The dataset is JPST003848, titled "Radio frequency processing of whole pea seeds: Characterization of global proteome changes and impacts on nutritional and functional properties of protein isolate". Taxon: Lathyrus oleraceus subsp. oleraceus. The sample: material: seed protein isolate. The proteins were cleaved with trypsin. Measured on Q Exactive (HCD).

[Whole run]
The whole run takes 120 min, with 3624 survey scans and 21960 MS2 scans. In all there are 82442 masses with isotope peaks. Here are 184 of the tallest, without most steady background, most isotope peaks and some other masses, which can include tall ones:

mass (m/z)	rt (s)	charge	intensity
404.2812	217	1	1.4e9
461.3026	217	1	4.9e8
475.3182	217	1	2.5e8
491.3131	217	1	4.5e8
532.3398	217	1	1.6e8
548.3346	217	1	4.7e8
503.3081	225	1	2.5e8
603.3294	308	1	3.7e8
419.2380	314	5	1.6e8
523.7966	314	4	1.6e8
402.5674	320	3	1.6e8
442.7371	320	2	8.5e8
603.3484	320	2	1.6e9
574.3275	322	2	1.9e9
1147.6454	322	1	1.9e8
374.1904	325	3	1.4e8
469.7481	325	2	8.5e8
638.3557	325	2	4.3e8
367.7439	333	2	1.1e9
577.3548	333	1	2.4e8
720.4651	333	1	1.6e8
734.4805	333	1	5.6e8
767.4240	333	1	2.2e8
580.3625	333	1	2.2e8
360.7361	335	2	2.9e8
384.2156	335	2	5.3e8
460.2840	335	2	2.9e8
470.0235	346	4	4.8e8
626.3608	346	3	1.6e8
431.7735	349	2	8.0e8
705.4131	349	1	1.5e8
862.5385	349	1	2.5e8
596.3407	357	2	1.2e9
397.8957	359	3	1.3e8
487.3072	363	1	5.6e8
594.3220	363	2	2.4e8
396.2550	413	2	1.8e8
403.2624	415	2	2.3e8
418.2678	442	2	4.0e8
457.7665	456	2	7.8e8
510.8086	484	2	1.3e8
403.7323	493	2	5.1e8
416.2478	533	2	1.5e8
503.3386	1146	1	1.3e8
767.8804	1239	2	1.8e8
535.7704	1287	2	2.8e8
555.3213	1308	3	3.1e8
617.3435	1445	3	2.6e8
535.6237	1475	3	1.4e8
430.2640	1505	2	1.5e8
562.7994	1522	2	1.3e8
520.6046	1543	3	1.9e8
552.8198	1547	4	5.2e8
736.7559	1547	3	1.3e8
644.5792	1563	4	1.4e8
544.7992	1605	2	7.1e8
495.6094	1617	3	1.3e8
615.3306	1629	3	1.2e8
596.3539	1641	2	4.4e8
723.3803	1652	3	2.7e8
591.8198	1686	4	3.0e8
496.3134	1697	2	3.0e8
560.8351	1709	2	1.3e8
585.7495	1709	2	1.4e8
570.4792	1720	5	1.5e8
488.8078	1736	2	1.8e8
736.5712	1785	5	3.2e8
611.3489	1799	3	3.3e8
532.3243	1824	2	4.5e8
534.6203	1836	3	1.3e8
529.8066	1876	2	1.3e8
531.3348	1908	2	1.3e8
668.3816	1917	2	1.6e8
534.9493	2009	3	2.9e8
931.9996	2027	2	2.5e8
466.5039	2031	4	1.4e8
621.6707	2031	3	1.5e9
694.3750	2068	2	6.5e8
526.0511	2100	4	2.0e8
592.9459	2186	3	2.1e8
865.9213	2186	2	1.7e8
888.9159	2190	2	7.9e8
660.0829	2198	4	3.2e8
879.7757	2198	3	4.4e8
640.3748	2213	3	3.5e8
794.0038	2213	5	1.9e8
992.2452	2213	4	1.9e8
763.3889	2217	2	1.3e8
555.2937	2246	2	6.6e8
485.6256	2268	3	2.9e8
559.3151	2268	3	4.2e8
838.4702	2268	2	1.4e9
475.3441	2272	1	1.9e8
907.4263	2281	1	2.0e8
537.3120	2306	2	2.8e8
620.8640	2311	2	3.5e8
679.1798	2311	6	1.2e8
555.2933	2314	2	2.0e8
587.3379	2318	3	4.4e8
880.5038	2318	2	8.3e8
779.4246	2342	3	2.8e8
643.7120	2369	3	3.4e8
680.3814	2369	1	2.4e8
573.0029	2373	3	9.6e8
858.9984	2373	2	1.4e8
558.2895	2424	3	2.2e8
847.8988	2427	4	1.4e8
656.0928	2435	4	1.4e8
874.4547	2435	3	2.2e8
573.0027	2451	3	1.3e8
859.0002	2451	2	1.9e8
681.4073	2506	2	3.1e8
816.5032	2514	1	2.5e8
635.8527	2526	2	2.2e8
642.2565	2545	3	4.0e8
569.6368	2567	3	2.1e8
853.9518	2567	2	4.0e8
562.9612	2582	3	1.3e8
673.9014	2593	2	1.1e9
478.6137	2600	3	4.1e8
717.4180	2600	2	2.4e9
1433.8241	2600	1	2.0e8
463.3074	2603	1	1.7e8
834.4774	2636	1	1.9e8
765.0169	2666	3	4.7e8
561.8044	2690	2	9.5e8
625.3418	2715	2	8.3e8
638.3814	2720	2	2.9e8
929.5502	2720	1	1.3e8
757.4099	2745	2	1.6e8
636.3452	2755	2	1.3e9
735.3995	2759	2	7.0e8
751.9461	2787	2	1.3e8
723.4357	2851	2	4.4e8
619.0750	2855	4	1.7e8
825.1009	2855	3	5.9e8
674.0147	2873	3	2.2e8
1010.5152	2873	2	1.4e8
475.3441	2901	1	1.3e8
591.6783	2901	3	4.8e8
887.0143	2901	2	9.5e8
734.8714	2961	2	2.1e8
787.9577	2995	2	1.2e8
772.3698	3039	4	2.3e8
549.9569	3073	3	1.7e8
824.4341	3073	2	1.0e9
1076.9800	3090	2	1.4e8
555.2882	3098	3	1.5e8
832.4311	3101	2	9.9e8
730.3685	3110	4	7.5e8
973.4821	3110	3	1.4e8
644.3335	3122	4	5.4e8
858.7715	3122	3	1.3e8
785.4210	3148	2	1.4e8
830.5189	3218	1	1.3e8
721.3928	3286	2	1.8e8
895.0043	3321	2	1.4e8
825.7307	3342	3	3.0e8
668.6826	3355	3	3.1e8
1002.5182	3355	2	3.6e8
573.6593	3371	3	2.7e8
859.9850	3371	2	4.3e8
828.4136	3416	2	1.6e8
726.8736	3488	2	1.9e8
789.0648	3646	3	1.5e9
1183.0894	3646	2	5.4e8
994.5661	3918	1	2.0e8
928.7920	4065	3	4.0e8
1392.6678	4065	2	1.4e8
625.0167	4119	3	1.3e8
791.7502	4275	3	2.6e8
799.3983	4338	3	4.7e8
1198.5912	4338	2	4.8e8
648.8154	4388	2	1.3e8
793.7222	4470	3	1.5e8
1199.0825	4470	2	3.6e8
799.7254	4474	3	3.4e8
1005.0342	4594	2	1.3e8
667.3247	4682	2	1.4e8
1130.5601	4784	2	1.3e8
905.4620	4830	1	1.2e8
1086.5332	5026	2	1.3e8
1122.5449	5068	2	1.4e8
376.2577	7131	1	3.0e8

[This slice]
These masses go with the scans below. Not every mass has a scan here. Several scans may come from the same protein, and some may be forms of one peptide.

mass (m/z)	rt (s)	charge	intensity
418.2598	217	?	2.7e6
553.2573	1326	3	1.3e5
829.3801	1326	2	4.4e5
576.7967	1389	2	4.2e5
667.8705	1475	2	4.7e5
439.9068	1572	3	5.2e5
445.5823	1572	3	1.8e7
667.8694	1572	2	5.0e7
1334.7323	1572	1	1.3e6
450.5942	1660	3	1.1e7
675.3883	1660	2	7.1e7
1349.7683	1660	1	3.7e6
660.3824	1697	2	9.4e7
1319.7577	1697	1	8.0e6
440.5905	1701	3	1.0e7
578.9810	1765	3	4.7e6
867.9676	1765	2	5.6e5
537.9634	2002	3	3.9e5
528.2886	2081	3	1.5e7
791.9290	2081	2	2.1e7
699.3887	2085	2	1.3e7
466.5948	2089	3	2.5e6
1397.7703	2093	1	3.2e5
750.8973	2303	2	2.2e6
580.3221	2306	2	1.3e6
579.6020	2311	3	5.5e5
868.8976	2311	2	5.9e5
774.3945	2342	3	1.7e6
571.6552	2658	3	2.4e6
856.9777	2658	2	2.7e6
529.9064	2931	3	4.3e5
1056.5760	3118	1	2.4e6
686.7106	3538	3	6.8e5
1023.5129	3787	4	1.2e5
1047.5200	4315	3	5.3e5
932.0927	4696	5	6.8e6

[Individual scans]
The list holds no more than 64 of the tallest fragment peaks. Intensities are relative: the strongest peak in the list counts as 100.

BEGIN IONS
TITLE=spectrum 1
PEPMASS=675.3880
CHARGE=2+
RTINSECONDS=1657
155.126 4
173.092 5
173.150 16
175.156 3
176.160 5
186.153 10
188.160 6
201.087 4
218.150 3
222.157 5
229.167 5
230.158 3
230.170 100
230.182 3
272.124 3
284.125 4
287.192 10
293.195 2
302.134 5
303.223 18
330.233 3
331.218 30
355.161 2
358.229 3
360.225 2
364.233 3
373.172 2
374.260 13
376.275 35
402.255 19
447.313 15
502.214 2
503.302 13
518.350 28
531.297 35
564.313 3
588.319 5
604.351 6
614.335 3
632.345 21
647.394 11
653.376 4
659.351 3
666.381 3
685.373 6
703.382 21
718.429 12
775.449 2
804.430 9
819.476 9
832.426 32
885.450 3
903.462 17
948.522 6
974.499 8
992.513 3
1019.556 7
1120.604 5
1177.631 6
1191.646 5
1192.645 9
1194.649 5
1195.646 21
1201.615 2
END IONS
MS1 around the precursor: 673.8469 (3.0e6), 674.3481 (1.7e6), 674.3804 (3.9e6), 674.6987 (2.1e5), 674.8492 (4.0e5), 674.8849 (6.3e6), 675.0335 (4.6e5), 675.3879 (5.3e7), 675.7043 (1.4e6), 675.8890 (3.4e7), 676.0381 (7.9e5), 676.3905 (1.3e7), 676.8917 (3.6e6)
Annotation:
y1 376.275
y2 447.313
y3 518.350
y4 647.394
y5 718.429
y6 819.476
y7 948.522
y8 1019.556
b1 331.218
b2 402.255
b3 531.297
b4 632.345
b5 703.382
b6 832.426
b7 903.462
b8 974.499
b4-H2O 614.335
b5-H2O 685.373
b7-H2O 885.450
a1 303.223
a2 374.260
a3 503.302
a4 604.351
a6 804.430
precursor-H2O^2+ 666.381
internal TA 173.092
internal AE 201.087
internal AEA 272.124
internal AET-H2O 284.125
internal AET 302.134
internal AETA 373.172
tag ion 230.170
First choice: [TMT6plex]-TAETAEAAK[TMT6plex]
P(correct): 99%

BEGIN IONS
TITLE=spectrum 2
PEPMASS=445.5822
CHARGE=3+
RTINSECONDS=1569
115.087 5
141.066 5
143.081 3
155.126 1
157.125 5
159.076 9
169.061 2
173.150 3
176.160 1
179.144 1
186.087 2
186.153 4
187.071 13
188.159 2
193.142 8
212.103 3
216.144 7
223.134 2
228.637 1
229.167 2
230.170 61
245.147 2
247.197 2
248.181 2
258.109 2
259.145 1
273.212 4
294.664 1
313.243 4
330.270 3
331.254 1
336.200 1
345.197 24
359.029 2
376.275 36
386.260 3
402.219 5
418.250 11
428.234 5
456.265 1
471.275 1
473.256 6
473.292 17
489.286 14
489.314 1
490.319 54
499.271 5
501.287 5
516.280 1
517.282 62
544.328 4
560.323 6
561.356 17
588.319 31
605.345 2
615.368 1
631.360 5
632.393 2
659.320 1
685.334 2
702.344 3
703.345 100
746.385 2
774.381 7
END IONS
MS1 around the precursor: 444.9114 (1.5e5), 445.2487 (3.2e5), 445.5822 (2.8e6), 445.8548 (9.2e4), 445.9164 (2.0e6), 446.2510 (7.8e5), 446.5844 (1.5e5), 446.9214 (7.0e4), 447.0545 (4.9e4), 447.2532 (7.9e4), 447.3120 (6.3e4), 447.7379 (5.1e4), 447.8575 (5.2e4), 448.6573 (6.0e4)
Annotation:
y1 376.275
y2 490.319
y3 561.356
y4 632.393
b1 345.197
b3 517.282
b4 588.319
b5 703.345
b6 774.381
y2-NH3 473.292
y3-NH3 544.328
y4-NH3 615.368
b2-H2O 428.234
b3-H2O 499.271
b5-H2O 685.334
a2 418.250
a3 489.286
a4 560.323
a6 746.385
internal AA-CO 115.087
internal AA 143.081
internal AD-CO 159.076
internal AN 186.087
internal AD 187.071
internal AAD 258.109
tag ion 230.170
First choice: [TMT6plex]-DTAADAANK[TMT6plex]
P(correct): 99%

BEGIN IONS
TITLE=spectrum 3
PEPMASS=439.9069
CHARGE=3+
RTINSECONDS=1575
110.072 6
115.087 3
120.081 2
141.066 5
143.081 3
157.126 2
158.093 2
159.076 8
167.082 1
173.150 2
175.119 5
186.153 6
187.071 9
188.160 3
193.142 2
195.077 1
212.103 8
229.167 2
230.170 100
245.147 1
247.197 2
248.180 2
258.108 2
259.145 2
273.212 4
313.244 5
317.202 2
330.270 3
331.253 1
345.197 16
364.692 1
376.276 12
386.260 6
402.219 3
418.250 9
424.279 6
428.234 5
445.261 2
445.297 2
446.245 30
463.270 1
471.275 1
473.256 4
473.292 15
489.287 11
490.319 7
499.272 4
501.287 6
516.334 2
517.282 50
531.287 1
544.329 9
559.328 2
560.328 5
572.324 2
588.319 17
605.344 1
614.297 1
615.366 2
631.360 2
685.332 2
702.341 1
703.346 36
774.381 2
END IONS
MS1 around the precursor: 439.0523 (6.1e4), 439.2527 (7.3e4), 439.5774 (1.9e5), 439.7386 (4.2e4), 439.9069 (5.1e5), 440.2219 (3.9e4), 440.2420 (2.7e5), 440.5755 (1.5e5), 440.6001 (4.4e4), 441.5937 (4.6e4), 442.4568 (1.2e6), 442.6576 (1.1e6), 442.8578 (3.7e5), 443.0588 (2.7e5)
Relative to scan 2, this peptide measures about 17.03 Da lighter. The peaks in common include that scan's b1, b3, b4, b5, b6 and y1. Shifted by that mass: that scan's y2 to 473.292, y3 to 544.329, y4 to 615.366.
Annotation:
y1 376.276
y2 473.292
y3 544.329
y4 615.366
b1 345.197
b2 446.245
b3 517.282
b4 588.319
b5 703.346
b6 774.381
b2-H2O 428.234
b3-H2O 499.272
b5-H2O 685.332
a1 317.202
a2 418.250
a3 489.287
a4 560.328
internal AA-CO 115.087
internal AA 143.081
internal AD-CO 159.076
internal AD 187.071
internal AAD 258.108
tag ion 230.170
First choice: [TMT6plex]-DTAADAAN[Ammonia-loss]K[TMT6plex]
P(correct): 70%

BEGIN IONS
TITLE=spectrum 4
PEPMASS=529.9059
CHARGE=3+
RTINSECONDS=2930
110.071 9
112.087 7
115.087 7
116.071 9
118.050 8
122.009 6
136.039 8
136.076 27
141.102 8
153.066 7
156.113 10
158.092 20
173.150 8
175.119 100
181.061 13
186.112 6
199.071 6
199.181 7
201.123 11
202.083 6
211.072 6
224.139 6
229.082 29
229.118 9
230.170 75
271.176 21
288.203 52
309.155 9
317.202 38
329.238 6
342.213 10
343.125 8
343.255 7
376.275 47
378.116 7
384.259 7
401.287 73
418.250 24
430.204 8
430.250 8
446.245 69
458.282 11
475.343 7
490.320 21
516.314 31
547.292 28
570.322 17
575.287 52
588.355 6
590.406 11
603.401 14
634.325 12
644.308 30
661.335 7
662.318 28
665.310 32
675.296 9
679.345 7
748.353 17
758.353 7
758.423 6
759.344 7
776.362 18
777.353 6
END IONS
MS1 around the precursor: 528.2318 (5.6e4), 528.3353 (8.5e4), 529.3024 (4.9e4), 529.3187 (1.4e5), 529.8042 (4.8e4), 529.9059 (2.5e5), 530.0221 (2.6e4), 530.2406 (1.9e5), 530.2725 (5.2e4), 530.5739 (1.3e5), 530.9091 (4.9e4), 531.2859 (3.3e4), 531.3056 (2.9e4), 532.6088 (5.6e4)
Annotation:
y1 175.119
y2 288.203
y3 401.287
y4 516.314
y5 665.310
b1 317.202
b2 446.245
b3 575.287
b4 662.318
b5 776.362
y1-NH3 158.092
y2-NH3 271.176
y3-NH3 384.259
y6-CH4SO 748.353
b4-H2O 644.308
b5-H2O 758.353
a2 418.250
a3 547.292
a4 634.325
internal DL-CO 201.123
internal SN 202.083
internal DL 229.118
internal C[+45.9877]DL 378.116
Imm-R-NH3 112.087
tag ion 230.170
First choice: [+229.1629]-SEESNM[+15.9949]C[+45.9877]DLLR
P(correct): 90%

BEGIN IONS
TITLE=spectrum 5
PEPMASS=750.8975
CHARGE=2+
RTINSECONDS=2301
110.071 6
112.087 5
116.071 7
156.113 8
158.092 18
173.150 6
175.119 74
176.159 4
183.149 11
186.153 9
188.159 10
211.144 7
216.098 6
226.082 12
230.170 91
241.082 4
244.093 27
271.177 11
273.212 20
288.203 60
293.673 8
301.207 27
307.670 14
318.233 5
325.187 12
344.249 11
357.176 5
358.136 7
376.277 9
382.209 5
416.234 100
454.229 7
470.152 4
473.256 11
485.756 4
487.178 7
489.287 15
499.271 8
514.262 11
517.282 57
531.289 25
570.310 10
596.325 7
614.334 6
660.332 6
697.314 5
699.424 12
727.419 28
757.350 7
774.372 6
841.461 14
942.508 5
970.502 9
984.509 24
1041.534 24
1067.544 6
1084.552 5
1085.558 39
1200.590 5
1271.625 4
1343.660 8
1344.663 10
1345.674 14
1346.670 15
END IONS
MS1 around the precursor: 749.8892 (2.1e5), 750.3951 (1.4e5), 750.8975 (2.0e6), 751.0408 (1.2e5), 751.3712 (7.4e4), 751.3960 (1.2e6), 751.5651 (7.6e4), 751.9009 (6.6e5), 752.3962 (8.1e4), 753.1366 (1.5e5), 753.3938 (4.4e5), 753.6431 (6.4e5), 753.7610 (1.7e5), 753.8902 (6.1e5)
Annotation:
y1 175.119
y2 288.203
y4 531.289
y5 660.332
y6 774.372
y8 984.509
y9 1085.558
y10 1200.590
b1 301.207
b2 416.234
b3 517.282
b4 614.334
b5 727.419
b6 841.461
b7 970.502
b8 1084.552
y1-NH3 158.092
y2-NH3 271.177
y4-NH3 514.262
y6-NH3 757.350
y9-H2O 1067.544
b3-H2O 499.271
b4-H2O 596.325
a1 273.212
a3 489.287
a5 699.424
a7 942.508
internal PI-CO 183.149
internal PI 211.144
internal NE-CO 216.098
internal NE-H2O 226.082
internal NE 244.093
internal PIN 325.187
internal INE 357.176
internal NEN 358.136
internal PINE 454.229
internal NENE 487.178
internal PINENE 697.314
Imm-R-NH3 112.087
tag ion 230.170
First choice: [TMT6plex]-ADTPINENEIR
P(correct): 99%

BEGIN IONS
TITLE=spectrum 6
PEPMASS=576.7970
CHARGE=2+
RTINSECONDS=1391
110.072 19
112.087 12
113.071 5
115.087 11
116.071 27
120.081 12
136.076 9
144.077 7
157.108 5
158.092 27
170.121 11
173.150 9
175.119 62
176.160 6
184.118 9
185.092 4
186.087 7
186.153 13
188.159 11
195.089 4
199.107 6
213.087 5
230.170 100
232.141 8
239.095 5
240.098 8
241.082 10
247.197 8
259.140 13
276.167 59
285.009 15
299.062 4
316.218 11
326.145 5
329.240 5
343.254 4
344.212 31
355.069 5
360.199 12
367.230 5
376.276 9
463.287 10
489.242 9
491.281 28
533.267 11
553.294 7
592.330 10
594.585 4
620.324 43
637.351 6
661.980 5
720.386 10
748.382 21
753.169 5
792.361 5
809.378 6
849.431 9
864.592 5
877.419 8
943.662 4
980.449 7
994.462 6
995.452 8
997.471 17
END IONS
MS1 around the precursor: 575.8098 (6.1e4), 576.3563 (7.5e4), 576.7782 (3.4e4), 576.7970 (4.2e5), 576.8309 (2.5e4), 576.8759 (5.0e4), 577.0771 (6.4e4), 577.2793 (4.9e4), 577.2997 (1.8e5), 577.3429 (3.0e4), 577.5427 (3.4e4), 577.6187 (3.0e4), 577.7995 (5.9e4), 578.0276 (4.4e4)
Annotation:
y1 175.119
y2 276.167
y4 533.267
y6 809.378
b1 344.212
b2 491.281
b3 620.324
b4 748.382
b5 877.419
y1-H2O 157.108
y1-NH3 158.092
y2-NH3 259.140
a1 316.218
a2 463.287
a3 592.330
a4 720.386
a5 849.431
Imm-R-NH3 112.087
Imm-F 120.081
tag ion 230.170
First choice: [TMT6plex]-NFEQETR
P(correct): 80%

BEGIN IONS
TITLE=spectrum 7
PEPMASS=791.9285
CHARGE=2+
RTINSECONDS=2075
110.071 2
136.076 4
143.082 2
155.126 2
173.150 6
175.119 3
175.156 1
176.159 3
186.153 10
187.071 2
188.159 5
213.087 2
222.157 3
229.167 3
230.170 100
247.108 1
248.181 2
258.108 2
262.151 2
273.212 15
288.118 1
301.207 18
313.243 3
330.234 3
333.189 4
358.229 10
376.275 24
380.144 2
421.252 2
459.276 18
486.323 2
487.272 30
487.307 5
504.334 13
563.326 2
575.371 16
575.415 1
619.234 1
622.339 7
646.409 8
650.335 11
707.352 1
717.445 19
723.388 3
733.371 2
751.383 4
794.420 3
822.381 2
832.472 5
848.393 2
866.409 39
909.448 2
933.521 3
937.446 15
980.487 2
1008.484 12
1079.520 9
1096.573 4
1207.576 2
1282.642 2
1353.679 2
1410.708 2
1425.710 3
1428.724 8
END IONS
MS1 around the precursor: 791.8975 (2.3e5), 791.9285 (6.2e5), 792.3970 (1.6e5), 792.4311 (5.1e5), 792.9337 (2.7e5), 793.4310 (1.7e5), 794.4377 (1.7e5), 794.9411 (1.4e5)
Annotation:
y1 376.275
y2 504.334
y3 575.371
y4 646.409
y5 717.445
y6 832.472
y7 933.521
y10 1282.642
b1 301.207
b2 358.229
b3 487.272
b4 650.335
b5 751.383
b6 866.409
b7 937.446
b8 1008.484
b9 1079.520
b10 1207.576
y2-H2O 486.323
y2-NH3 487.307
b5-H2O 733.371
b6-H2O 848.393
a1 273.212
a2 330.234
a3 459.276
a4 622.339
a5 723.388
a7 909.448
a8 980.487
internal AA 143.082
internal GE 187.071
internal DAA 258.108
internal TDA 288.118
internal YTD 380.144
Imm-Y 136.076
tag ion 230.170
First choice: [TMT6plex]-AGEYTDAAAQK[TMT6plex]
P(correct): 99%

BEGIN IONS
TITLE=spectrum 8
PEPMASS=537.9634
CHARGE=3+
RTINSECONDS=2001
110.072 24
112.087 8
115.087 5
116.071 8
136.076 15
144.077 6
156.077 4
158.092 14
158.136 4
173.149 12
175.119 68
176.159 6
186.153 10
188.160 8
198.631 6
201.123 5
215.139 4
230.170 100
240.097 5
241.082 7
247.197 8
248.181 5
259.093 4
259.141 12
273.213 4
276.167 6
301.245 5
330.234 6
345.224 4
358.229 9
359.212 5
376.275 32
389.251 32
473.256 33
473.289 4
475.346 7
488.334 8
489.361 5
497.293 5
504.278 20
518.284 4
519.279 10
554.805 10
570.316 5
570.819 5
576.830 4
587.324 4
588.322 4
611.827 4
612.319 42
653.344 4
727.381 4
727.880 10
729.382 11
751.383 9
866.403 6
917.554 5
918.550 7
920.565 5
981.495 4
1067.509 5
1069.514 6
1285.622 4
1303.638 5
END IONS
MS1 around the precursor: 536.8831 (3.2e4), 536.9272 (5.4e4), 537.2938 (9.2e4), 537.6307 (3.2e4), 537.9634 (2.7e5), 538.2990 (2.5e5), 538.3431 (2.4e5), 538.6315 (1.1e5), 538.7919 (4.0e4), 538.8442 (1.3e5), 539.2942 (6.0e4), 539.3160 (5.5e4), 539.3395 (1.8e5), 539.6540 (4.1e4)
Annotation:
y1 175.119
y2 276.167
y3 389.251
y4 504.278
y7^2+ 570.316
b1 358.229
b2 473.256
b4^2+ 497.293
b5^2+ 554.805
b6^2+ 612.319
y1-NH3 158.092
y2-NH3 259.141
a1 330.234
internal K[TMT6plex]DD 588.322
internal DYK[TMT6plex]D 751.383
Imm-R-NH3 112.087
Imm-Y 136.076
tag ion 230.170
y7^2+ isotope 570.819
First choice: [TMT6plex]-QDYK[TMT6plex]DDITR
P(correct): 99%

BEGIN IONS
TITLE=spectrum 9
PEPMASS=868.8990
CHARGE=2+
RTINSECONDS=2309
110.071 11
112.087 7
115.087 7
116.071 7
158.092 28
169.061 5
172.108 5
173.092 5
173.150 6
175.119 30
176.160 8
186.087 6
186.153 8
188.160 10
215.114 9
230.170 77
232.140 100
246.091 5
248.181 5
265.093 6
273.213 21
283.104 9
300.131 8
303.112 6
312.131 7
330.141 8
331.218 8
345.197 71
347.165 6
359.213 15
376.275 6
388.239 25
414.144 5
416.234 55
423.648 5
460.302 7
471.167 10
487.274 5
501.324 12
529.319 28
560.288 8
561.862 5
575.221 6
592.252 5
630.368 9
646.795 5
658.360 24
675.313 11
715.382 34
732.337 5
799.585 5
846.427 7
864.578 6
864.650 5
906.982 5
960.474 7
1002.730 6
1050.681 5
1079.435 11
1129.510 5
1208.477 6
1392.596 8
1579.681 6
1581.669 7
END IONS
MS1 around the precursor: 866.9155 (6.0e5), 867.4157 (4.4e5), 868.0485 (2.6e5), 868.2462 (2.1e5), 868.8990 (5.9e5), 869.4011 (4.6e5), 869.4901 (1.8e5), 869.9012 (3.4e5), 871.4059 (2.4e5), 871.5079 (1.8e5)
Annotation:
y1 175.119
y2 232.140
y3 347.165
y5 592.252
y10 1079.435
y11 1208.477
y13 1392.596
b1 345.197
b2 416.234
b3 529.319
b4 658.360
b5 715.382
b6 846.427
b7 960.474
y1-NH3 158.092
y2-NH3 215.114
y3-NH3 330.141
y5-NH3 575.221
a2 388.239
a3 501.324
a4 630.368
internal GQ 186.087
internal MN 246.091
internal NGQ 300.131
internal GMN 303.112
Imm-R-NH3 112.087
tag ion 230.170
First choice: [TMT6plex]-DAIEGMNGQNMDGR
P(correct): 99%

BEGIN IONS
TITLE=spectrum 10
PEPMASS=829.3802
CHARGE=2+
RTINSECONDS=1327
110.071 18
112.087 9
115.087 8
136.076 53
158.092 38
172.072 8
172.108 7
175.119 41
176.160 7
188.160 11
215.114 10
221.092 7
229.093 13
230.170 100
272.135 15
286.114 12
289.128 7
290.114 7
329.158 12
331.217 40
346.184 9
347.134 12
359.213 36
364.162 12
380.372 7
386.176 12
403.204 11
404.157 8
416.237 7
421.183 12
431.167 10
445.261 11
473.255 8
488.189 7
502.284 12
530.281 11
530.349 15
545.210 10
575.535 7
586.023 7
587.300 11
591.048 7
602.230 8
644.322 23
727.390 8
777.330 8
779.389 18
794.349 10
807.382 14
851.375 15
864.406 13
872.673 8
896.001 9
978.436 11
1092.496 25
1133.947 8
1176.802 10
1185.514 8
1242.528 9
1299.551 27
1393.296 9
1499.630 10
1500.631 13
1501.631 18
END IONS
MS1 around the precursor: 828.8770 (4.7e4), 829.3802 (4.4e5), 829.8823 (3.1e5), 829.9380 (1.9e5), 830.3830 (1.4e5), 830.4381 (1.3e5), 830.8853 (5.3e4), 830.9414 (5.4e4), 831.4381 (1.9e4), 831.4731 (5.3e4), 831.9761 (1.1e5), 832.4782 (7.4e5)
Annotation:
y1 175.119
y4 346.184
y5 403.204
y10 794.349
y11 851.375
y15 1185.514
y16 1242.528
y17 1299.551
b1 359.213
b2 416.237
b3 473.255
b4 530.281
b5 587.300
b6 644.322
b7 807.382
b8 864.406
b10 978.436
b12 1092.496
y1-NH3 158.092
y2-NH3 215.114
y3-NH3 272.135
y4-NH3 329.158
y5-NH3 386.176
y10-NH3 777.330
a1 331.217
a3 445.261
a4 502.284
a7 779.389
internal GGG 172.072
internal GY 221.092
internal GGGG 229.093
Imm-R-NH3 112.087
Imm-Y 136.076
tag ion 230.170
First choice: [TMT6plex]-EGGGGGYGGGGGYGGGGR
P(correct): 99%

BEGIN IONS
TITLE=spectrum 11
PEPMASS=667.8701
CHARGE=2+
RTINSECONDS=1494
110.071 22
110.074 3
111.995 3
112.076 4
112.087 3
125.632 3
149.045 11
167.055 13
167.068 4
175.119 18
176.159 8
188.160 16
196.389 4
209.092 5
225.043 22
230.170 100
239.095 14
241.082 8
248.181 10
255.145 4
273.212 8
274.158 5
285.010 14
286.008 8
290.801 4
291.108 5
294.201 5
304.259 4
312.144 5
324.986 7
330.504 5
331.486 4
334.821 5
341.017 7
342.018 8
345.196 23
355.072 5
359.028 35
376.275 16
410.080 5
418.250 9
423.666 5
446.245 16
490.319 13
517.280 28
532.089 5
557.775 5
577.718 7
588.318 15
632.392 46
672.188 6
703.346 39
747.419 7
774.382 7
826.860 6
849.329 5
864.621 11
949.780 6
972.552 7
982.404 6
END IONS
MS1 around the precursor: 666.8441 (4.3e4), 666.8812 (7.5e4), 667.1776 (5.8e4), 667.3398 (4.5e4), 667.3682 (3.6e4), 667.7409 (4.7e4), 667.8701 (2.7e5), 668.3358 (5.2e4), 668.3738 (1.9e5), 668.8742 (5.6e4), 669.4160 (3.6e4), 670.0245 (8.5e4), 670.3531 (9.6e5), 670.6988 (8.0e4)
Same neutral mass as scan 2, at another charge. Shared peaks include that scan's b1, b3, b4, b5, b6, y1, y2 and y4.
Annotation:
y1 376.275
y2 490.319
y4 632.392
y5 747.419
b1 345.196
b2 446.245
b3 517.280
b4 588.318
b5 703.346
b6 774.382
a2 418.250
tag ion 230.170
First choice: [TMT6plex]-DTAADAANK[TMT6plex]
P(correct): 99%

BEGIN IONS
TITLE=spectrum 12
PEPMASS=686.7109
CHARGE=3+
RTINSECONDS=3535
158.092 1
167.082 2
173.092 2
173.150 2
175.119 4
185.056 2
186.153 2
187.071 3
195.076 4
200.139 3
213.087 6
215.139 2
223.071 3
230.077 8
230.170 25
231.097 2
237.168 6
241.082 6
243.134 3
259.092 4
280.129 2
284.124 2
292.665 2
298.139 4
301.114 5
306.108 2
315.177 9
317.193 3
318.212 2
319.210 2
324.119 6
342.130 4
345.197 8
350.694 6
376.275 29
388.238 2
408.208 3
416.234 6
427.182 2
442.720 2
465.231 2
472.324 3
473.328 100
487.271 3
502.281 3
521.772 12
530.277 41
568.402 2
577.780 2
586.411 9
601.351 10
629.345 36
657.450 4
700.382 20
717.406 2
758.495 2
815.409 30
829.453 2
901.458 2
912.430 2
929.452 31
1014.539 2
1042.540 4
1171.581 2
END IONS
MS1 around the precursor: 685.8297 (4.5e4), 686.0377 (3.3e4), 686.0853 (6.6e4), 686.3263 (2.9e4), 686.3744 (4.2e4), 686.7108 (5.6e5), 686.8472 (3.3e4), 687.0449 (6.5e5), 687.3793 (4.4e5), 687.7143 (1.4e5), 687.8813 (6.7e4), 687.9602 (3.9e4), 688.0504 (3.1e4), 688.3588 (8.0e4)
Annotation:
y1 376.275
y2 473.328
y2^2+ 237.168
y3 586.411
y4 657.450
y5 758.495
b1 345.197
b2 416.234
b3 530.277
b4 629.345
b5 700.382
b6 815.409
b7 929.452
b8 1042.540
b9 1171.581
y3-H2O 568.402
b7-NH3 912.430
a2 388.238
a3 502.281
a4 601.351
a7 901.458
a8 1014.539
internal TA 173.092
internal AD 187.071
internal ET-H2O 213.087
internal LE-CO 215.139
internal DN 230.077
internal ET 231.097
internal EE-H2O 241.082
internal LE 243.134
internal EE 259.092
internal ADN 301.114
tag ion 230.170
First choice: [TMT6plex]-DANVADNLEETALPK[TMT6plex]
P(correct): 99%

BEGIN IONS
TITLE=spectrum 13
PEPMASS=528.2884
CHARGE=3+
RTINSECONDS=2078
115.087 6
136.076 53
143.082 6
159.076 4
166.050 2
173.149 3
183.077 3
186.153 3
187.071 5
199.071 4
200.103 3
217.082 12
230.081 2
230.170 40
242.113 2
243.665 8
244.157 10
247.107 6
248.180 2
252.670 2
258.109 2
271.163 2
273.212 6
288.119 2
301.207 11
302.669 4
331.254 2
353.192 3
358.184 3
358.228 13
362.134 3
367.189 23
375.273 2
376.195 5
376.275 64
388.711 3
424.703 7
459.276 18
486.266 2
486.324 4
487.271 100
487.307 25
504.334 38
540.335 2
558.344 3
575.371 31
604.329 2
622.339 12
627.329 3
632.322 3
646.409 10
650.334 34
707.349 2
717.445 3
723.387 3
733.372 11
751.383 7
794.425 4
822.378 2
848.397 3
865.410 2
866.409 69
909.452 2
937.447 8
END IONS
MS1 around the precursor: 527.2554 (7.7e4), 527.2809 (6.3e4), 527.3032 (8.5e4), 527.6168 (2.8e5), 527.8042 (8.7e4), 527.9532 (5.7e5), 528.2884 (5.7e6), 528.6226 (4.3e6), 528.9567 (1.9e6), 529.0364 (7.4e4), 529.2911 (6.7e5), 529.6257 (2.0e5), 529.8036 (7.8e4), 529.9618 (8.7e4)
Same neutral mass as scan 7, in a different charge state and at about the same time. Shared peaks include scan 7's b5, b6, b7, y1, y2, y3, y4 and y5.
Annotation:
y1 376.275
y2 504.334
y2^2+ 252.670
y3 575.371
y4 646.409
y5 717.445
b1 301.207
b2 358.228
b3 487.271
b4 650.334
b5 751.383
b6 866.409
b7 937.447
y2-H2O 486.324
y2-NH3 487.307
y2-NH3^2+ 244.157
y3-NH3 558.344
b4-H2O 632.322
b5-H2O 733.372
b6-H2O 848.397
a1 273.212
a3 459.276
a4 622.339
a5 723.387
a7 909.452
internal AA-CO 115.087
internal AA 143.082
internal GE-CO 159.076
internal GE 187.071
internal TD-H2O 199.071
internal AQ 200.103
internal TD 217.082
internal DAA 258.109
internal TDA 288.119
Imm-Y 136.076
tag ion 230.170
First choice: [TMT6plex]-AGEYTDAAAQK[TMT6plex]
P(correct): 99%

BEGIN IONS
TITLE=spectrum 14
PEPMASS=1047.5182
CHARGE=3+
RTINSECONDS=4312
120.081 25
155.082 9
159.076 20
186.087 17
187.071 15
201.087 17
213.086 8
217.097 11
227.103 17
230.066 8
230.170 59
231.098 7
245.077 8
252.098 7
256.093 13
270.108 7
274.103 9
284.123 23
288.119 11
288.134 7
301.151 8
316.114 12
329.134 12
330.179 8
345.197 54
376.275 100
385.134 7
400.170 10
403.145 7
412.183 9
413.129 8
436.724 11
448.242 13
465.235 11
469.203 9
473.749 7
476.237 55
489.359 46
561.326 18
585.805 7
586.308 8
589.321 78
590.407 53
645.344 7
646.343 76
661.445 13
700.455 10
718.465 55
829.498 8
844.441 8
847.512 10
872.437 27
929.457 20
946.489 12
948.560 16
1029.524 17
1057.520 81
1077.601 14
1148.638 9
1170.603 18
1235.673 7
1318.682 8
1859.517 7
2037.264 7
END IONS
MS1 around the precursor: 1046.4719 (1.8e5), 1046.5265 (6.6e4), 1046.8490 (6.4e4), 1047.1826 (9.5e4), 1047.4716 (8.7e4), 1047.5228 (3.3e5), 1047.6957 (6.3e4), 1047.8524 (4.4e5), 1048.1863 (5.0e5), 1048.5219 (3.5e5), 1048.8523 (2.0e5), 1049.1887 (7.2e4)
Annotation:
y1 376.275
y2 489.359
y3 590.407
y4 661.445
y5 718.465
y6 847.512
y7 948.560
y8 1077.601
y9 1148.638
y10 1235.673
b1 345.197
b2 476.237
b3 589.321
b4 646.343
b6 872.437
b7 929.457
b8 1057.520
b9 1170.603
y5-H2O 700.455
y6-H2O 829.498
a2 448.242
a3 561.326
a6 844.441
a8 1029.524
internal GP 155.082
internal SA 159.076
internal GQ 186.087
internal EG 187.071
internal AE 201.087
internal ET-H2O 213.086
internal PE 227.103
internal ET 231.098
internal ED 245.077
internal ADS-H2O 256.093
internal SAE-H2O 270.108
internal ADS 274.103
internal GPE 284.123
internal SAE 288.119
internal AED 316.114
internal SAED 403.145
internal PEGQ 412.183
Imm-F 120.081
tag ion 230.170
First choice: [TMT6plex]-DMIGPEGQIFSAEDADSAETEGATLK[TMT6plex]
P(correct): 99%

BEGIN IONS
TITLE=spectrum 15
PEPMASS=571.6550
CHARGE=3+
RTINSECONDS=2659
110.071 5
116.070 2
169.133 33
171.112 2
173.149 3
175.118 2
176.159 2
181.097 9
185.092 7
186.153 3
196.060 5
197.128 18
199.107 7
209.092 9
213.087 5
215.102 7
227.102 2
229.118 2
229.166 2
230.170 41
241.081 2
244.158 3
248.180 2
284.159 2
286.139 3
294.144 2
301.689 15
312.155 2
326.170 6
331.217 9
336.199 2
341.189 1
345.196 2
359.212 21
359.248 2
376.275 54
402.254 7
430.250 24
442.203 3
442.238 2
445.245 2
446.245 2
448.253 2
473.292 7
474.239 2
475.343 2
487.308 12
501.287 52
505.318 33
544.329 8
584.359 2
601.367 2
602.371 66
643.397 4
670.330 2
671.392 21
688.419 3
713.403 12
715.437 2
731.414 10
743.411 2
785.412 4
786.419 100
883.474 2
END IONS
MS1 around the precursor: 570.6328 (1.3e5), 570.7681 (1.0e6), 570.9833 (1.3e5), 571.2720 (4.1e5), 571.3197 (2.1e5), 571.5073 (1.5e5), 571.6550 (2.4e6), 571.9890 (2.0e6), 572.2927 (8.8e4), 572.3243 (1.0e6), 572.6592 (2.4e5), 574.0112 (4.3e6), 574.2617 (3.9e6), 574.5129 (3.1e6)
Annotation:
y1 376.275
y2 505.318
y3 602.371
y3^2+ 301.689
y4 731.414
b1 359.212
b2 430.250
b3 501.287
b5 671.392
b6 786.419
b7 883.474
y1-NH3 359.248
y2-H2O 487.308
y2-H2O^2+ 244.158
y3-H2O 584.359
y4-H2O 713.403
a1 331.217
a2 402.254
a3 473.292
a5 643.397
internal PV-CO 169.133
internal AV 171.112
internal DP-CO 185.092
internal PV 197.128
internal EP-CO 199.107
internal EP-H2O 209.092
internal DP 213.087
internal VD 215.102
internal EP 227.102
internal VE 229.118
internal AVD 286.139
internal VDP 312.155
internal PVE 326.170
tag ion 230.170
First choice: [TMT6plex]-EAAAVDPVEPEK[TMT6plex]
P(correct): 99%

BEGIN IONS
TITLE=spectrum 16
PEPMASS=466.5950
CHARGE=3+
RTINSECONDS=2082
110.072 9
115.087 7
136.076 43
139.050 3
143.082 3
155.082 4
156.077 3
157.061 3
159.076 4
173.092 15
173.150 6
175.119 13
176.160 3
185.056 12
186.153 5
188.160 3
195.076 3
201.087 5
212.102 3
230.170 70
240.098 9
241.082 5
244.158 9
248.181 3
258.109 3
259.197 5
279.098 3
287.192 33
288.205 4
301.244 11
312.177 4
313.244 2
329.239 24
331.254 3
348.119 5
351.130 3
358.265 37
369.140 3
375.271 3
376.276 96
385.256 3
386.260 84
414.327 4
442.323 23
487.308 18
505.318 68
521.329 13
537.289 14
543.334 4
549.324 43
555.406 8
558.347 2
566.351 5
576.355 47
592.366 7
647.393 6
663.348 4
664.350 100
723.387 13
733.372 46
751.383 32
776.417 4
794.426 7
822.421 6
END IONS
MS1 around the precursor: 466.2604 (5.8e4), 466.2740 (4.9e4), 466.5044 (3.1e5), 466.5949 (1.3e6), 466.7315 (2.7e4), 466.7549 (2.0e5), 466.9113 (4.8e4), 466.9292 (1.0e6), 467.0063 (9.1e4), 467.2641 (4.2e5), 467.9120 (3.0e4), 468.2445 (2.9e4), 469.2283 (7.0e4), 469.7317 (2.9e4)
Annotation:
y1 376.276
y2 505.318
y3 576.355
y4 647.393
b1 287.192
b2 386.260
b3 549.324
b4 664.350
b5 751.383
b6 822.421
y2-H2O 487.308
y2-H2O^2+ 244.158
y3-H2O 558.347
b5-H2O 733.372
a1 259.197
a2 358.265
a3 521.329
a5 723.387
a6 794.426
internal AA-CO 115.087
internal AA 143.082
internal SA 159.076
internal AE-CO 173.092
internal AE 201.087
internal YD 279.098
Imm-Y 136.076
tag ion 230.170
First choice: [TMT6plex]-GVYDSAAEK[TMT6plex]
P(correct): 99%

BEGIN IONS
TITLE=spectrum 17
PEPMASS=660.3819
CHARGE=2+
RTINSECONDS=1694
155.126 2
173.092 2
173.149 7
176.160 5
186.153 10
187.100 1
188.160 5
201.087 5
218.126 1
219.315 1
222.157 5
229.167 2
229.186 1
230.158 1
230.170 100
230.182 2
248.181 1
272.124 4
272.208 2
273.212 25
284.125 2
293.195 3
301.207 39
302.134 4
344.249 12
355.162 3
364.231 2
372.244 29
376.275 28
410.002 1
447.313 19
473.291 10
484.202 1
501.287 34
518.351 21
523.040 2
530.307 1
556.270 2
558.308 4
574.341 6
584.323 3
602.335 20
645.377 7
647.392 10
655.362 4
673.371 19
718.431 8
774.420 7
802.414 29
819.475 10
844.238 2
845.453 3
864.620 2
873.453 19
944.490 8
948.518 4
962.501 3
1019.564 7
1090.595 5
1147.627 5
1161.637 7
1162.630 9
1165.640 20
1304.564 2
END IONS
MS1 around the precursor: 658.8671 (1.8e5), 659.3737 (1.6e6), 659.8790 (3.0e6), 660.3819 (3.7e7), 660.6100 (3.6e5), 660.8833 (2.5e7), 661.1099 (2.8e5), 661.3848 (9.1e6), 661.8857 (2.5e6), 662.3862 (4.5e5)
Annotation:
y1 376.275
y2 447.313
y3 518.351
y4 647.392
y5 718.431
y6 819.475
y7 948.518
y8 1019.564
b1 301.207
b2 372.244
b3 501.287
b4 602.335
b5 673.371
b6 802.414
b7 873.453
b8 944.490
b4-H2O 584.323
b5-H2O 655.362
a1 273.212
a2 344.249
a3 473.291
a4 574.341
a5 645.377
a6 774.420
a7 845.453
internal TA 173.092
internal AE 201.087
internal AEA 272.124
internal AET-H2O 284.125
internal AET 302.134
tag ion 230.170
First choice: [TMT6plex]-AAETAEAAK[TMT6plex]
P(correct): 99%

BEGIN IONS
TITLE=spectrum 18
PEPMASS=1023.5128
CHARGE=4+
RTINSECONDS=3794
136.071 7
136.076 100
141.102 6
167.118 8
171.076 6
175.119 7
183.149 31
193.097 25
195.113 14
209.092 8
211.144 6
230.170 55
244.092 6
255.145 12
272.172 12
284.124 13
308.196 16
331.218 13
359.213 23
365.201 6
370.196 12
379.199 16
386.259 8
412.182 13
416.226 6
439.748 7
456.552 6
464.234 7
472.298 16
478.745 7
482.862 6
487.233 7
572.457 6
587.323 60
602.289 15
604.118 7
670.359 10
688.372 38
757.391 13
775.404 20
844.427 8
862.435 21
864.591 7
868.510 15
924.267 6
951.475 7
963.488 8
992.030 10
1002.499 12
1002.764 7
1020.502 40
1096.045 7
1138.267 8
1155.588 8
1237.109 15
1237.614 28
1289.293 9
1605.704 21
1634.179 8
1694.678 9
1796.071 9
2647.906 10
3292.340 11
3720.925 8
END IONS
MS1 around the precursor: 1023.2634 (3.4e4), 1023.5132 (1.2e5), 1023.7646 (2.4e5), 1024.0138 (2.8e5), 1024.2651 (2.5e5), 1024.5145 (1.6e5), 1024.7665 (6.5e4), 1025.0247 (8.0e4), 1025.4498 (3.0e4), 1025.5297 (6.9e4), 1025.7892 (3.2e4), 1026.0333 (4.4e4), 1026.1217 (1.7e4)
Annotation:
y1 175.119
y2 272.172
y4 416.226
y6 602.289
y14 1605.704
y20^2+ 1237.109
b1 359.213
b2 472.298
b3 587.323
b4 688.372
b5 775.404
b6 862.435
b7 963.488
b8 1020.502
y2-NH3 255.145
b4-H2O 670.359
b5-H2O 757.391
b6-H2O 844.427
b8-H2O 1002.499
a1 331.218
internal PP-CO 167.118
internal PI-CO 183.149
internal PP 195.113
internal PI 211.144
internal DQ 244.092
internal PAD 284.124
internal PPI 308.196
internal PADQ 412.182
internal PADQVK[TMT6plex] 868.510
Imm-Y 136.076
tag ion 230.170
y20^2+ isotope 1237.614
First choice: [TMT6plex]-ELDTSSTGYQPPIPADQVK[TMT6plex]PLNEYEEEGEGSPR
P(correct): 85%

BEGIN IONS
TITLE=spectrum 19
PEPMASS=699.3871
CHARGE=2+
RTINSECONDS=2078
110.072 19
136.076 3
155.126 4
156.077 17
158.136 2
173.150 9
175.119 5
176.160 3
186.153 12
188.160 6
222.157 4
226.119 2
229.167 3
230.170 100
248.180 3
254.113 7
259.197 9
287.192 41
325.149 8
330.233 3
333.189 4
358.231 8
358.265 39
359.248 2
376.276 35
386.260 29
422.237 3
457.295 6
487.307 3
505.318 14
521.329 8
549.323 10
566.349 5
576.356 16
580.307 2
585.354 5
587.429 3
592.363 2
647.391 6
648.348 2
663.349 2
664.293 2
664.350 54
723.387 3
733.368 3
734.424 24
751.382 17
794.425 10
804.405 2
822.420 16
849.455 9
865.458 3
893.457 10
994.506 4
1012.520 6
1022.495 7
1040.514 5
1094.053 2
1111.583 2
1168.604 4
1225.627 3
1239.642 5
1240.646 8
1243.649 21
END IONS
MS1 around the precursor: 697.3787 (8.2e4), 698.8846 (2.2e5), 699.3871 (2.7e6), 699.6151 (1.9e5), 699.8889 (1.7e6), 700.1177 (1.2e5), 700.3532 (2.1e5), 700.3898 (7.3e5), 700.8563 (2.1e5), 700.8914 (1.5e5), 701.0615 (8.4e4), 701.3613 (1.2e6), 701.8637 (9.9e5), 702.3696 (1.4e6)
Same neutral mass as scan 16, at another charge and at about the same time. The peaks in common include scan 16's b3, b4, b5, b6, y1, y2, y3 and y4.
Annotation:
y1 376.276
y2 505.318
y3 576.356
y4 647.391
y5 734.424
y6 849.455
y7 1012.520
y8 1111.583
b1 287.192
b2 386.260
b3 549.323
b4 664.350
b5 751.382
b6 822.420
b7 893.457
b8 1022.495
y1-NH3 359.248
y2-H2O 487.307
y7-H2O 994.506
b5-H2O 733.368
b6-H2O 804.405
a1 259.197
a2 358.265
a3 521.329
a5 723.387
a6 794.425
a7 865.458
Imm-Y 136.076
tag ion 230.170
First choice: [TMT6plex]-GVYDSAAEK[TMT6plex]
P(correct): 99%

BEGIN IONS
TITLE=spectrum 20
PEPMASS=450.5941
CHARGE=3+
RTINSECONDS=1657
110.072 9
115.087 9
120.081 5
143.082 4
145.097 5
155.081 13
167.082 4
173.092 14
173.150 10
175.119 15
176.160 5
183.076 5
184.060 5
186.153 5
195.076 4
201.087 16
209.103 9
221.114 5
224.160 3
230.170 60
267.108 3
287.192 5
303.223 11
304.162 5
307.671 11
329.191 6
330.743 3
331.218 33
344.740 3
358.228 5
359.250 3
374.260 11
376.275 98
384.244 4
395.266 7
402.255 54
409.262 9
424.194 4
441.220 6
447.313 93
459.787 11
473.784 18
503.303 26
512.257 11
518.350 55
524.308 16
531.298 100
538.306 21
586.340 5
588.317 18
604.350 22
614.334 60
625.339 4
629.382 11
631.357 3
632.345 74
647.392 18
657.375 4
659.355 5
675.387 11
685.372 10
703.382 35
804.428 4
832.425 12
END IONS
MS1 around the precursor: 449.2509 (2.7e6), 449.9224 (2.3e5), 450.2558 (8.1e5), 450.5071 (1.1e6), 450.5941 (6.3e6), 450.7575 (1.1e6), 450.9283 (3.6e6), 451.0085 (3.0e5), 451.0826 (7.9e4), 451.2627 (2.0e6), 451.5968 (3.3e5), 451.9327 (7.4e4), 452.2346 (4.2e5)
The same neutral mass as scan 1, at another charge and at about the same time. Recurring here: that scan's b3, b4, b5, b6, y1, y2, y3 and y4.
Annotation:
y1 376.275
y2 447.313
y2^2+ 224.160
y3 518.350
y4 647.392
b1 331.218
b2 402.255
b3 531.298
b4 632.345
b5 703.382
b6 832.425
y1-NH3 359.250
y4-H2O 629.382
b2-H2O 384.244
b4-H2O 614.334
b5-H2O 685.372
a1 303.223
a2 374.260
a3 503.303
a4 604.350
a6 804.428
precursor^2+ 675.387
internal AA-CO 115.087
internal AA 143.082
internal TA-CO 145.097
internal TA-H2O 155.081
internal TA 173.092
internal AE-H2O 183.076
internal AE 201.087
tag ion 230.170
First choice: [TMT6plex]-TAETAEAAK[TMT6plex]
P(correct): 99%

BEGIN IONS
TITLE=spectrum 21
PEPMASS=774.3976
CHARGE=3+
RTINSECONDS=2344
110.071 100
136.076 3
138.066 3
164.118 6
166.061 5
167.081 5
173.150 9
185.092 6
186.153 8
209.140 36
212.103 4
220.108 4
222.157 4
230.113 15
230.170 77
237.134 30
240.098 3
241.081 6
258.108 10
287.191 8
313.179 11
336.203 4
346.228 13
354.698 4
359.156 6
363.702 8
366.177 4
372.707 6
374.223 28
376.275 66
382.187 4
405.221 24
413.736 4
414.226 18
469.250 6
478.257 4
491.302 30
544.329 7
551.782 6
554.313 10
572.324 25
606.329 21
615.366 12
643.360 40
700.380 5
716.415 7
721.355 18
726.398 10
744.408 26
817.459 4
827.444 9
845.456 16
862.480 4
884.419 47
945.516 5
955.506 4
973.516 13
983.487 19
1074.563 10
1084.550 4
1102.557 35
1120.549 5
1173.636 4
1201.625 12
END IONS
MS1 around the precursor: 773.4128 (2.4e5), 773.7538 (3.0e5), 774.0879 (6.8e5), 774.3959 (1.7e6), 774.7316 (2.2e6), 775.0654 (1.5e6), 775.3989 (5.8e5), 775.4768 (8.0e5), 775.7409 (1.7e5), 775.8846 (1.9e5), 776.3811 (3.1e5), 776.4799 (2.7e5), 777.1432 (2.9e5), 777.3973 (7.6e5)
Annotation:
y1 376.275
y2 491.302
y3 606.329
y4 721.355
y5 884.419
y6 983.487
y7 1120.549
b1 287.191
b2 374.223
b4 572.324
b5 643.360
b6 744.408
b7 845.456
b8 973.516
b9 1102.557
b10 1201.625
b4-H2O 554.313
b6-H2O 726.398
b7-H2O 827.444
b8-H2O 955.506
b9-H2O 1084.550
a2 346.228
a4 544.329
a5 615.366
a6 716.415
a7 817.459
a8 945.516
a9 1074.563
a10 1173.636
internal SP-H2O 167.081
internal SP 185.092
internal VH-CO 209.140
internal TQ-H2O 212.103
internal TQ 230.113
internal VH 237.134
internal QE-H2O 240.098
internal QE 258.108
internal VHV 336.203
internal TQE 359.156
internal EVH 366.177
Imm-H 110.071
Imm-Y 136.076
tag ion 230.170
First choice: [TMT6plex]-GSPTATTQEVHVYDDDK[TMT6plex]
P(correct): 99%

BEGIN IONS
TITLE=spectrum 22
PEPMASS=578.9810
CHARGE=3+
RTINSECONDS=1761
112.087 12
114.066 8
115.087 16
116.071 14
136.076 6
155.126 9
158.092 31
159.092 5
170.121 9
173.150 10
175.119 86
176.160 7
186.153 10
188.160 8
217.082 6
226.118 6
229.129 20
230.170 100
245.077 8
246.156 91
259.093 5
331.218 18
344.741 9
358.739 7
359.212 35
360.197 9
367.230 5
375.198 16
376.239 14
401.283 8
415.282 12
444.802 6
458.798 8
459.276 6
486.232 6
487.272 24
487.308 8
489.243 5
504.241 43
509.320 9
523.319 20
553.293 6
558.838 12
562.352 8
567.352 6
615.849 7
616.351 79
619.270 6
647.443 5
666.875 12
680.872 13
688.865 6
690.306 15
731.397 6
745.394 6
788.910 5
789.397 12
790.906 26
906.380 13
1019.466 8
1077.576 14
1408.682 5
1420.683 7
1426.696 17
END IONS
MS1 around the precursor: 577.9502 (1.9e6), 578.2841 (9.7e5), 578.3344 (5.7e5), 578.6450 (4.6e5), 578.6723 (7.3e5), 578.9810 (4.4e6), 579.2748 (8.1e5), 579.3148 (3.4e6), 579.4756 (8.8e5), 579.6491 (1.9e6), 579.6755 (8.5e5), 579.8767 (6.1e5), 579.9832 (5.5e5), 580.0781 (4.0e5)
Annotation:
y1 175.119
y2 246.156
y3 375.198
y4 504.241
y5 619.270
y6 690.306
y8 906.380
y9 1019.466
y10^2+ 688.865
b1 359.212
b2^2+ 358.739
b3^2+ 415.282
b4^2+ 458.798
b5^2+ 523.319
b6^2+ 558.838
b7^2+ 616.351
b8^2+ 680.872
b9^2+ 745.394
y1-NH3 158.092
y2-NH3 229.129
y4-H2O 486.232
a1 331.218
internal SE 217.082
internal DE 245.077
internal EE 259.093
Imm-R-NH3 112.087
tag ion 230.170
First choice: [TMT6plex]-EK[TMT6plex]LSEADEEAR
P(correct): 99%

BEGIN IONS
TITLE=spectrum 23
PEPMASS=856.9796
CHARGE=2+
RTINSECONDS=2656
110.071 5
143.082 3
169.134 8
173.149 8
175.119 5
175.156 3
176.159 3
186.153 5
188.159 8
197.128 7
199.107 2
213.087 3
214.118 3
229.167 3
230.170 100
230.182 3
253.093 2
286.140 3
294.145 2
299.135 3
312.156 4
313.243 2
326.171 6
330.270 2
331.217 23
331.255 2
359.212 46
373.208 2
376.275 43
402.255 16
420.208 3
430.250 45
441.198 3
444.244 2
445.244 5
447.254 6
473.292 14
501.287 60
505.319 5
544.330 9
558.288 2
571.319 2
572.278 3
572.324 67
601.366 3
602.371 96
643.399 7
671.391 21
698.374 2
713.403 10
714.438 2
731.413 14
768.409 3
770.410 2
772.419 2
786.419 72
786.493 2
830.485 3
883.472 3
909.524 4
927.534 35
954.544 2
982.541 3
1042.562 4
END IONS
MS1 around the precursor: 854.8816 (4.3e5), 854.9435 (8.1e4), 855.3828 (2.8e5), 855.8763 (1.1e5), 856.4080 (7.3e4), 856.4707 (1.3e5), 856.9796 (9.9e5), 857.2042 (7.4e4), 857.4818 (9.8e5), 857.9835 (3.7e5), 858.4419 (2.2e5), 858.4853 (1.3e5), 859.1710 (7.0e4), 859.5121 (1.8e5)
Same neutral mass as scan 15, at another charge and at about the same time. The peaks in common include that scan's b3, b5, b6, b7, y1, y2, y3 and y4.
Annotation:
y1 376.275
y2 505.319
y3 602.371
y4 731.413
y5 830.485
y6 927.534
y7 1042.562
y8^2+ 571.319
b1 359.212
b2 430.250
b3 501.287
b4 572.324
b5 671.391
b6 786.419
b7 883.472
b8 982.541
y4-H2O 713.403
y6-H2O 909.524
b6-H2O 768.409
a1 331.217
a2 402.255
a3 473.292
a4 544.330
a5 643.399
a8 954.544
internal AA 143.082
internal PV-CO 169.134
internal PV 197.128
internal DP 213.087
internal AAA 214.118
internal AVD 286.140
internal VDP 312.156
internal PVE 326.171
internal DPVE 441.198
tag ion 230.170
First choice: [TMT6plex]-EAAAVDPVEPEK[TMT6plex]
P(correct): 99%

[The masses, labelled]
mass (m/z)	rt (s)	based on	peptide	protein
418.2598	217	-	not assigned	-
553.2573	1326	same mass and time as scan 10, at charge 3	[TMT6plex]-EGGGGGYGGGGGYGGGGR	RRM domain-containing protein (A0A9D4VRV7)
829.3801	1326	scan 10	[TMT6plex]-EGGGGGYGGGGGYGGGGR	RRM domain-containing protein (A0A9D4VRV7)
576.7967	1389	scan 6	[TMT6plex]-NFEQETR (uncertain)	UBX domain-containing protein (A0A9D4XF23), if the peptide is right
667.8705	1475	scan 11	[TMT6plex]-DTAADAANK[TMT6plex]	Late embryogenesis abundant protein ECP63-like domain-containing protein (A0A9D5A5D8)
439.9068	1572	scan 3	[TMT6plex]-DTAADAAN[Ammonia-loss]K[TMT6plex] (uncertain)	Late embryogenesis abundant protein ECP63-like domain-containing protein (A0A9D5A5D8), if the peptide is right
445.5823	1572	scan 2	[TMT6plex]-DTAADAANK[TMT6plex]	Late embryogenesis abundant protein ECP63-like domain-containing protein (A0A9D5A5D8)
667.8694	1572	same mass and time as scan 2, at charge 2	[TMT6plex]-DTAADAANK[TMT6plex]	Late embryogenesis abundant protein ECP63-like domain-containing protein (A0A9D5A5D8)
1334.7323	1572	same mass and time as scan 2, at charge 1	[TMT6plex]-DTAADAANK[TMT6plex]	Late embryogenesis abundant protein ECP63-like domain-containing protein (A0A9D5A5D8)
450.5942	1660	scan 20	[TMT6plex]-TAETAEAAK[TMT6plex]	Late embryogenesis abundant protein ECP63-like domain-containing protein (A0A9D5A5D8)
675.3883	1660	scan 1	[TMT6plex]-TAETAEAAK[TMT6plex]	Late embryogenesis abundant protein ECP63-like domain-containing protein (A0A9D5A5D8)
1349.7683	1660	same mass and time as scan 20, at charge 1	[TMT6plex]-TAETAEAAK[TMT6plex]	Late embryogenesis abundant protein ECP63-like domain-containing protein (A0A9D5A5D8)
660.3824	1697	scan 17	[TMT6plex]-AAETAEAAK[TMT6plex]	Late embryogenesis abundant protein ECP63-like domain-containing protein (A0A9D5A5D8)
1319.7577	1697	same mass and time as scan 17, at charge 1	[TMT6plex]-AAETAEAAK[TMT6plex]	Late embryogenesis abundant protein ECP63-like domain-containing protein (A0A9D5A5D8)
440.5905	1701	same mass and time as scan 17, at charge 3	[TMT6plex]-AAETAEAAK[TMT6plex]	Late embryogenesis abundant protein ECP63-like domain-containing protein (A0A9D5A5D8)
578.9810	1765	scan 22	[TMT6plex]-EK[TMT6plex]LSEADEEAR	Late embryogenesis abundant protein ECP63-like domain-containing protein (A0A9D5A5D8)
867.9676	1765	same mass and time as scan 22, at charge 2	[TMT6plex]-EK[TMT6plex]LSEADEEAR	Late embryogenesis abundant protein ECP63-like domain-containing protein (A0A9D5A5D8)
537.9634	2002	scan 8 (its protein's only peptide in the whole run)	[TMT6plex]-QDYK[TMT6plex]DDITR	Proteasome subunit alpha type (A0A9D4YI37) (rests on one peptide)
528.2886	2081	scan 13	[TMT6plex]-AGEYTDAAAQK[TMT6plex]	Late embryogenesis abundant protein ECP63-like domain-containing protein (A0A9D5A5D8)
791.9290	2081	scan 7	[TMT6plex]-AGEYTDAAAQK[TMT6plex]	Late embryogenesis abundant protein ECP63-like domain-containing protein (A0A9D5A5D8)
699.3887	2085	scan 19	[TMT6plex]-GVYDSAAEK[TMT6plex]	Late embryogenesis abundant protein ECP63-like domain-containing protein (A0A9D5A5D8)
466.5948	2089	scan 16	[TMT6plex]-GVYDSAAEK[TMT6plex]	Late embryogenesis abundant protein ECP63-like domain-containing protein (A0A9D5A5D8)
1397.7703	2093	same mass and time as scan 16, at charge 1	[TMT6plex]-GVYDSAAEK[TMT6plex]	Late embryogenesis abundant protein ECP63-like domain-containing protein (A0A9D5A5D8)
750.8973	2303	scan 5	[TMT6plex]-ADTPINENEIR	DNA/RNA-binding protein Alba-like domain-containing protein (A0A9D5AGX4)
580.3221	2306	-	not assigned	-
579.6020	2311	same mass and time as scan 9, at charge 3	[TMT6plex]-DAIEGMNGQNMDGR	RRM domain-containing protein (A0A9D4VRV7)
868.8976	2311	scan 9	[TMT6plex]-DAIEGMNGQNMDGR	RRM domain-containing protein (A0A9D4VRV7)
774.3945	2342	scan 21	[TMT6plex]-GSPTATTQEVHVYDDDK[TMT6plex]	Late embryogenesis abundant protein ECP63-like domain-containing protein (A0A9D5A5D8)
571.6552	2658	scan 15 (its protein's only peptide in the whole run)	[TMT6plex]-EAAAVDPVEPEK[TMT6plex]	hydroxyacylglutathione hydrolase (A0A9D5B4P6) (rests on one peptide)
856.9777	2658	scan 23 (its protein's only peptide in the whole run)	[TMT6plex]-EAAAVDPVEPEK[TMT6plex]	hydroxyacylglutathione hydrolase (A0A9D5B4P6) (rests on one peptide)
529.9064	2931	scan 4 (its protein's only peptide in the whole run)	[+229.1629]-SEESNM[+15.9949]C[+45.9877]DLLR	Alcohol dehydrogenase 1 (P12886) (rests on one peptide)
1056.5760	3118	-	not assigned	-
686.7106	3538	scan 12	[TMT6plex]-DANVADNLEETALPK[TMT6plex]	UBX domain-containing protein (A0A9D4XF23)
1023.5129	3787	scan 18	[TMT6plex]-ELDTSSTGYQPPIPADQVK[TMT6plex]PLNEYEEEGEGSPR	a variant or close relative of DNA/RNA-binding protein Alba-like domain-containing protein (A0A9D5AGX4)
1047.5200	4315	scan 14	[TMT6plex]-DMIGPEGQIFSAEDADSAETEGATLK[TMT6plex]	Spermatogenesis-associated protein 20-like TRX domain-containing protein (A0A9D4XUR5)
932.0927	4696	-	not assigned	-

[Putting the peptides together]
- Scans 1, 2, 7, 11, 13, 16, 17, 19, 20, 21 and 22: 7 peptides of Late embryogenesis abundant protein ECP63-like domain-containing protein (KIW84_062107, A0A9D5A5D8). These scans cover residues 59-75, 93-101, 113-123, 235-243, 259-267, 270-278 and 290-300 of its 373 residues. Scan 3 may belong here too.
- Scans 5 and 18: 2 peptides of DNA/RNA-binding protein Alba-like domain-containing protein (KIW84_052054, A0A9D5AGX4) or of its close relatives.
- Scans 9 and 10: 2 peptides of RRM domain-containing protein (KIW84_074267, A0A9D4VRV7). These scans cover residues 64-77 and 116-133 of its 158 residues.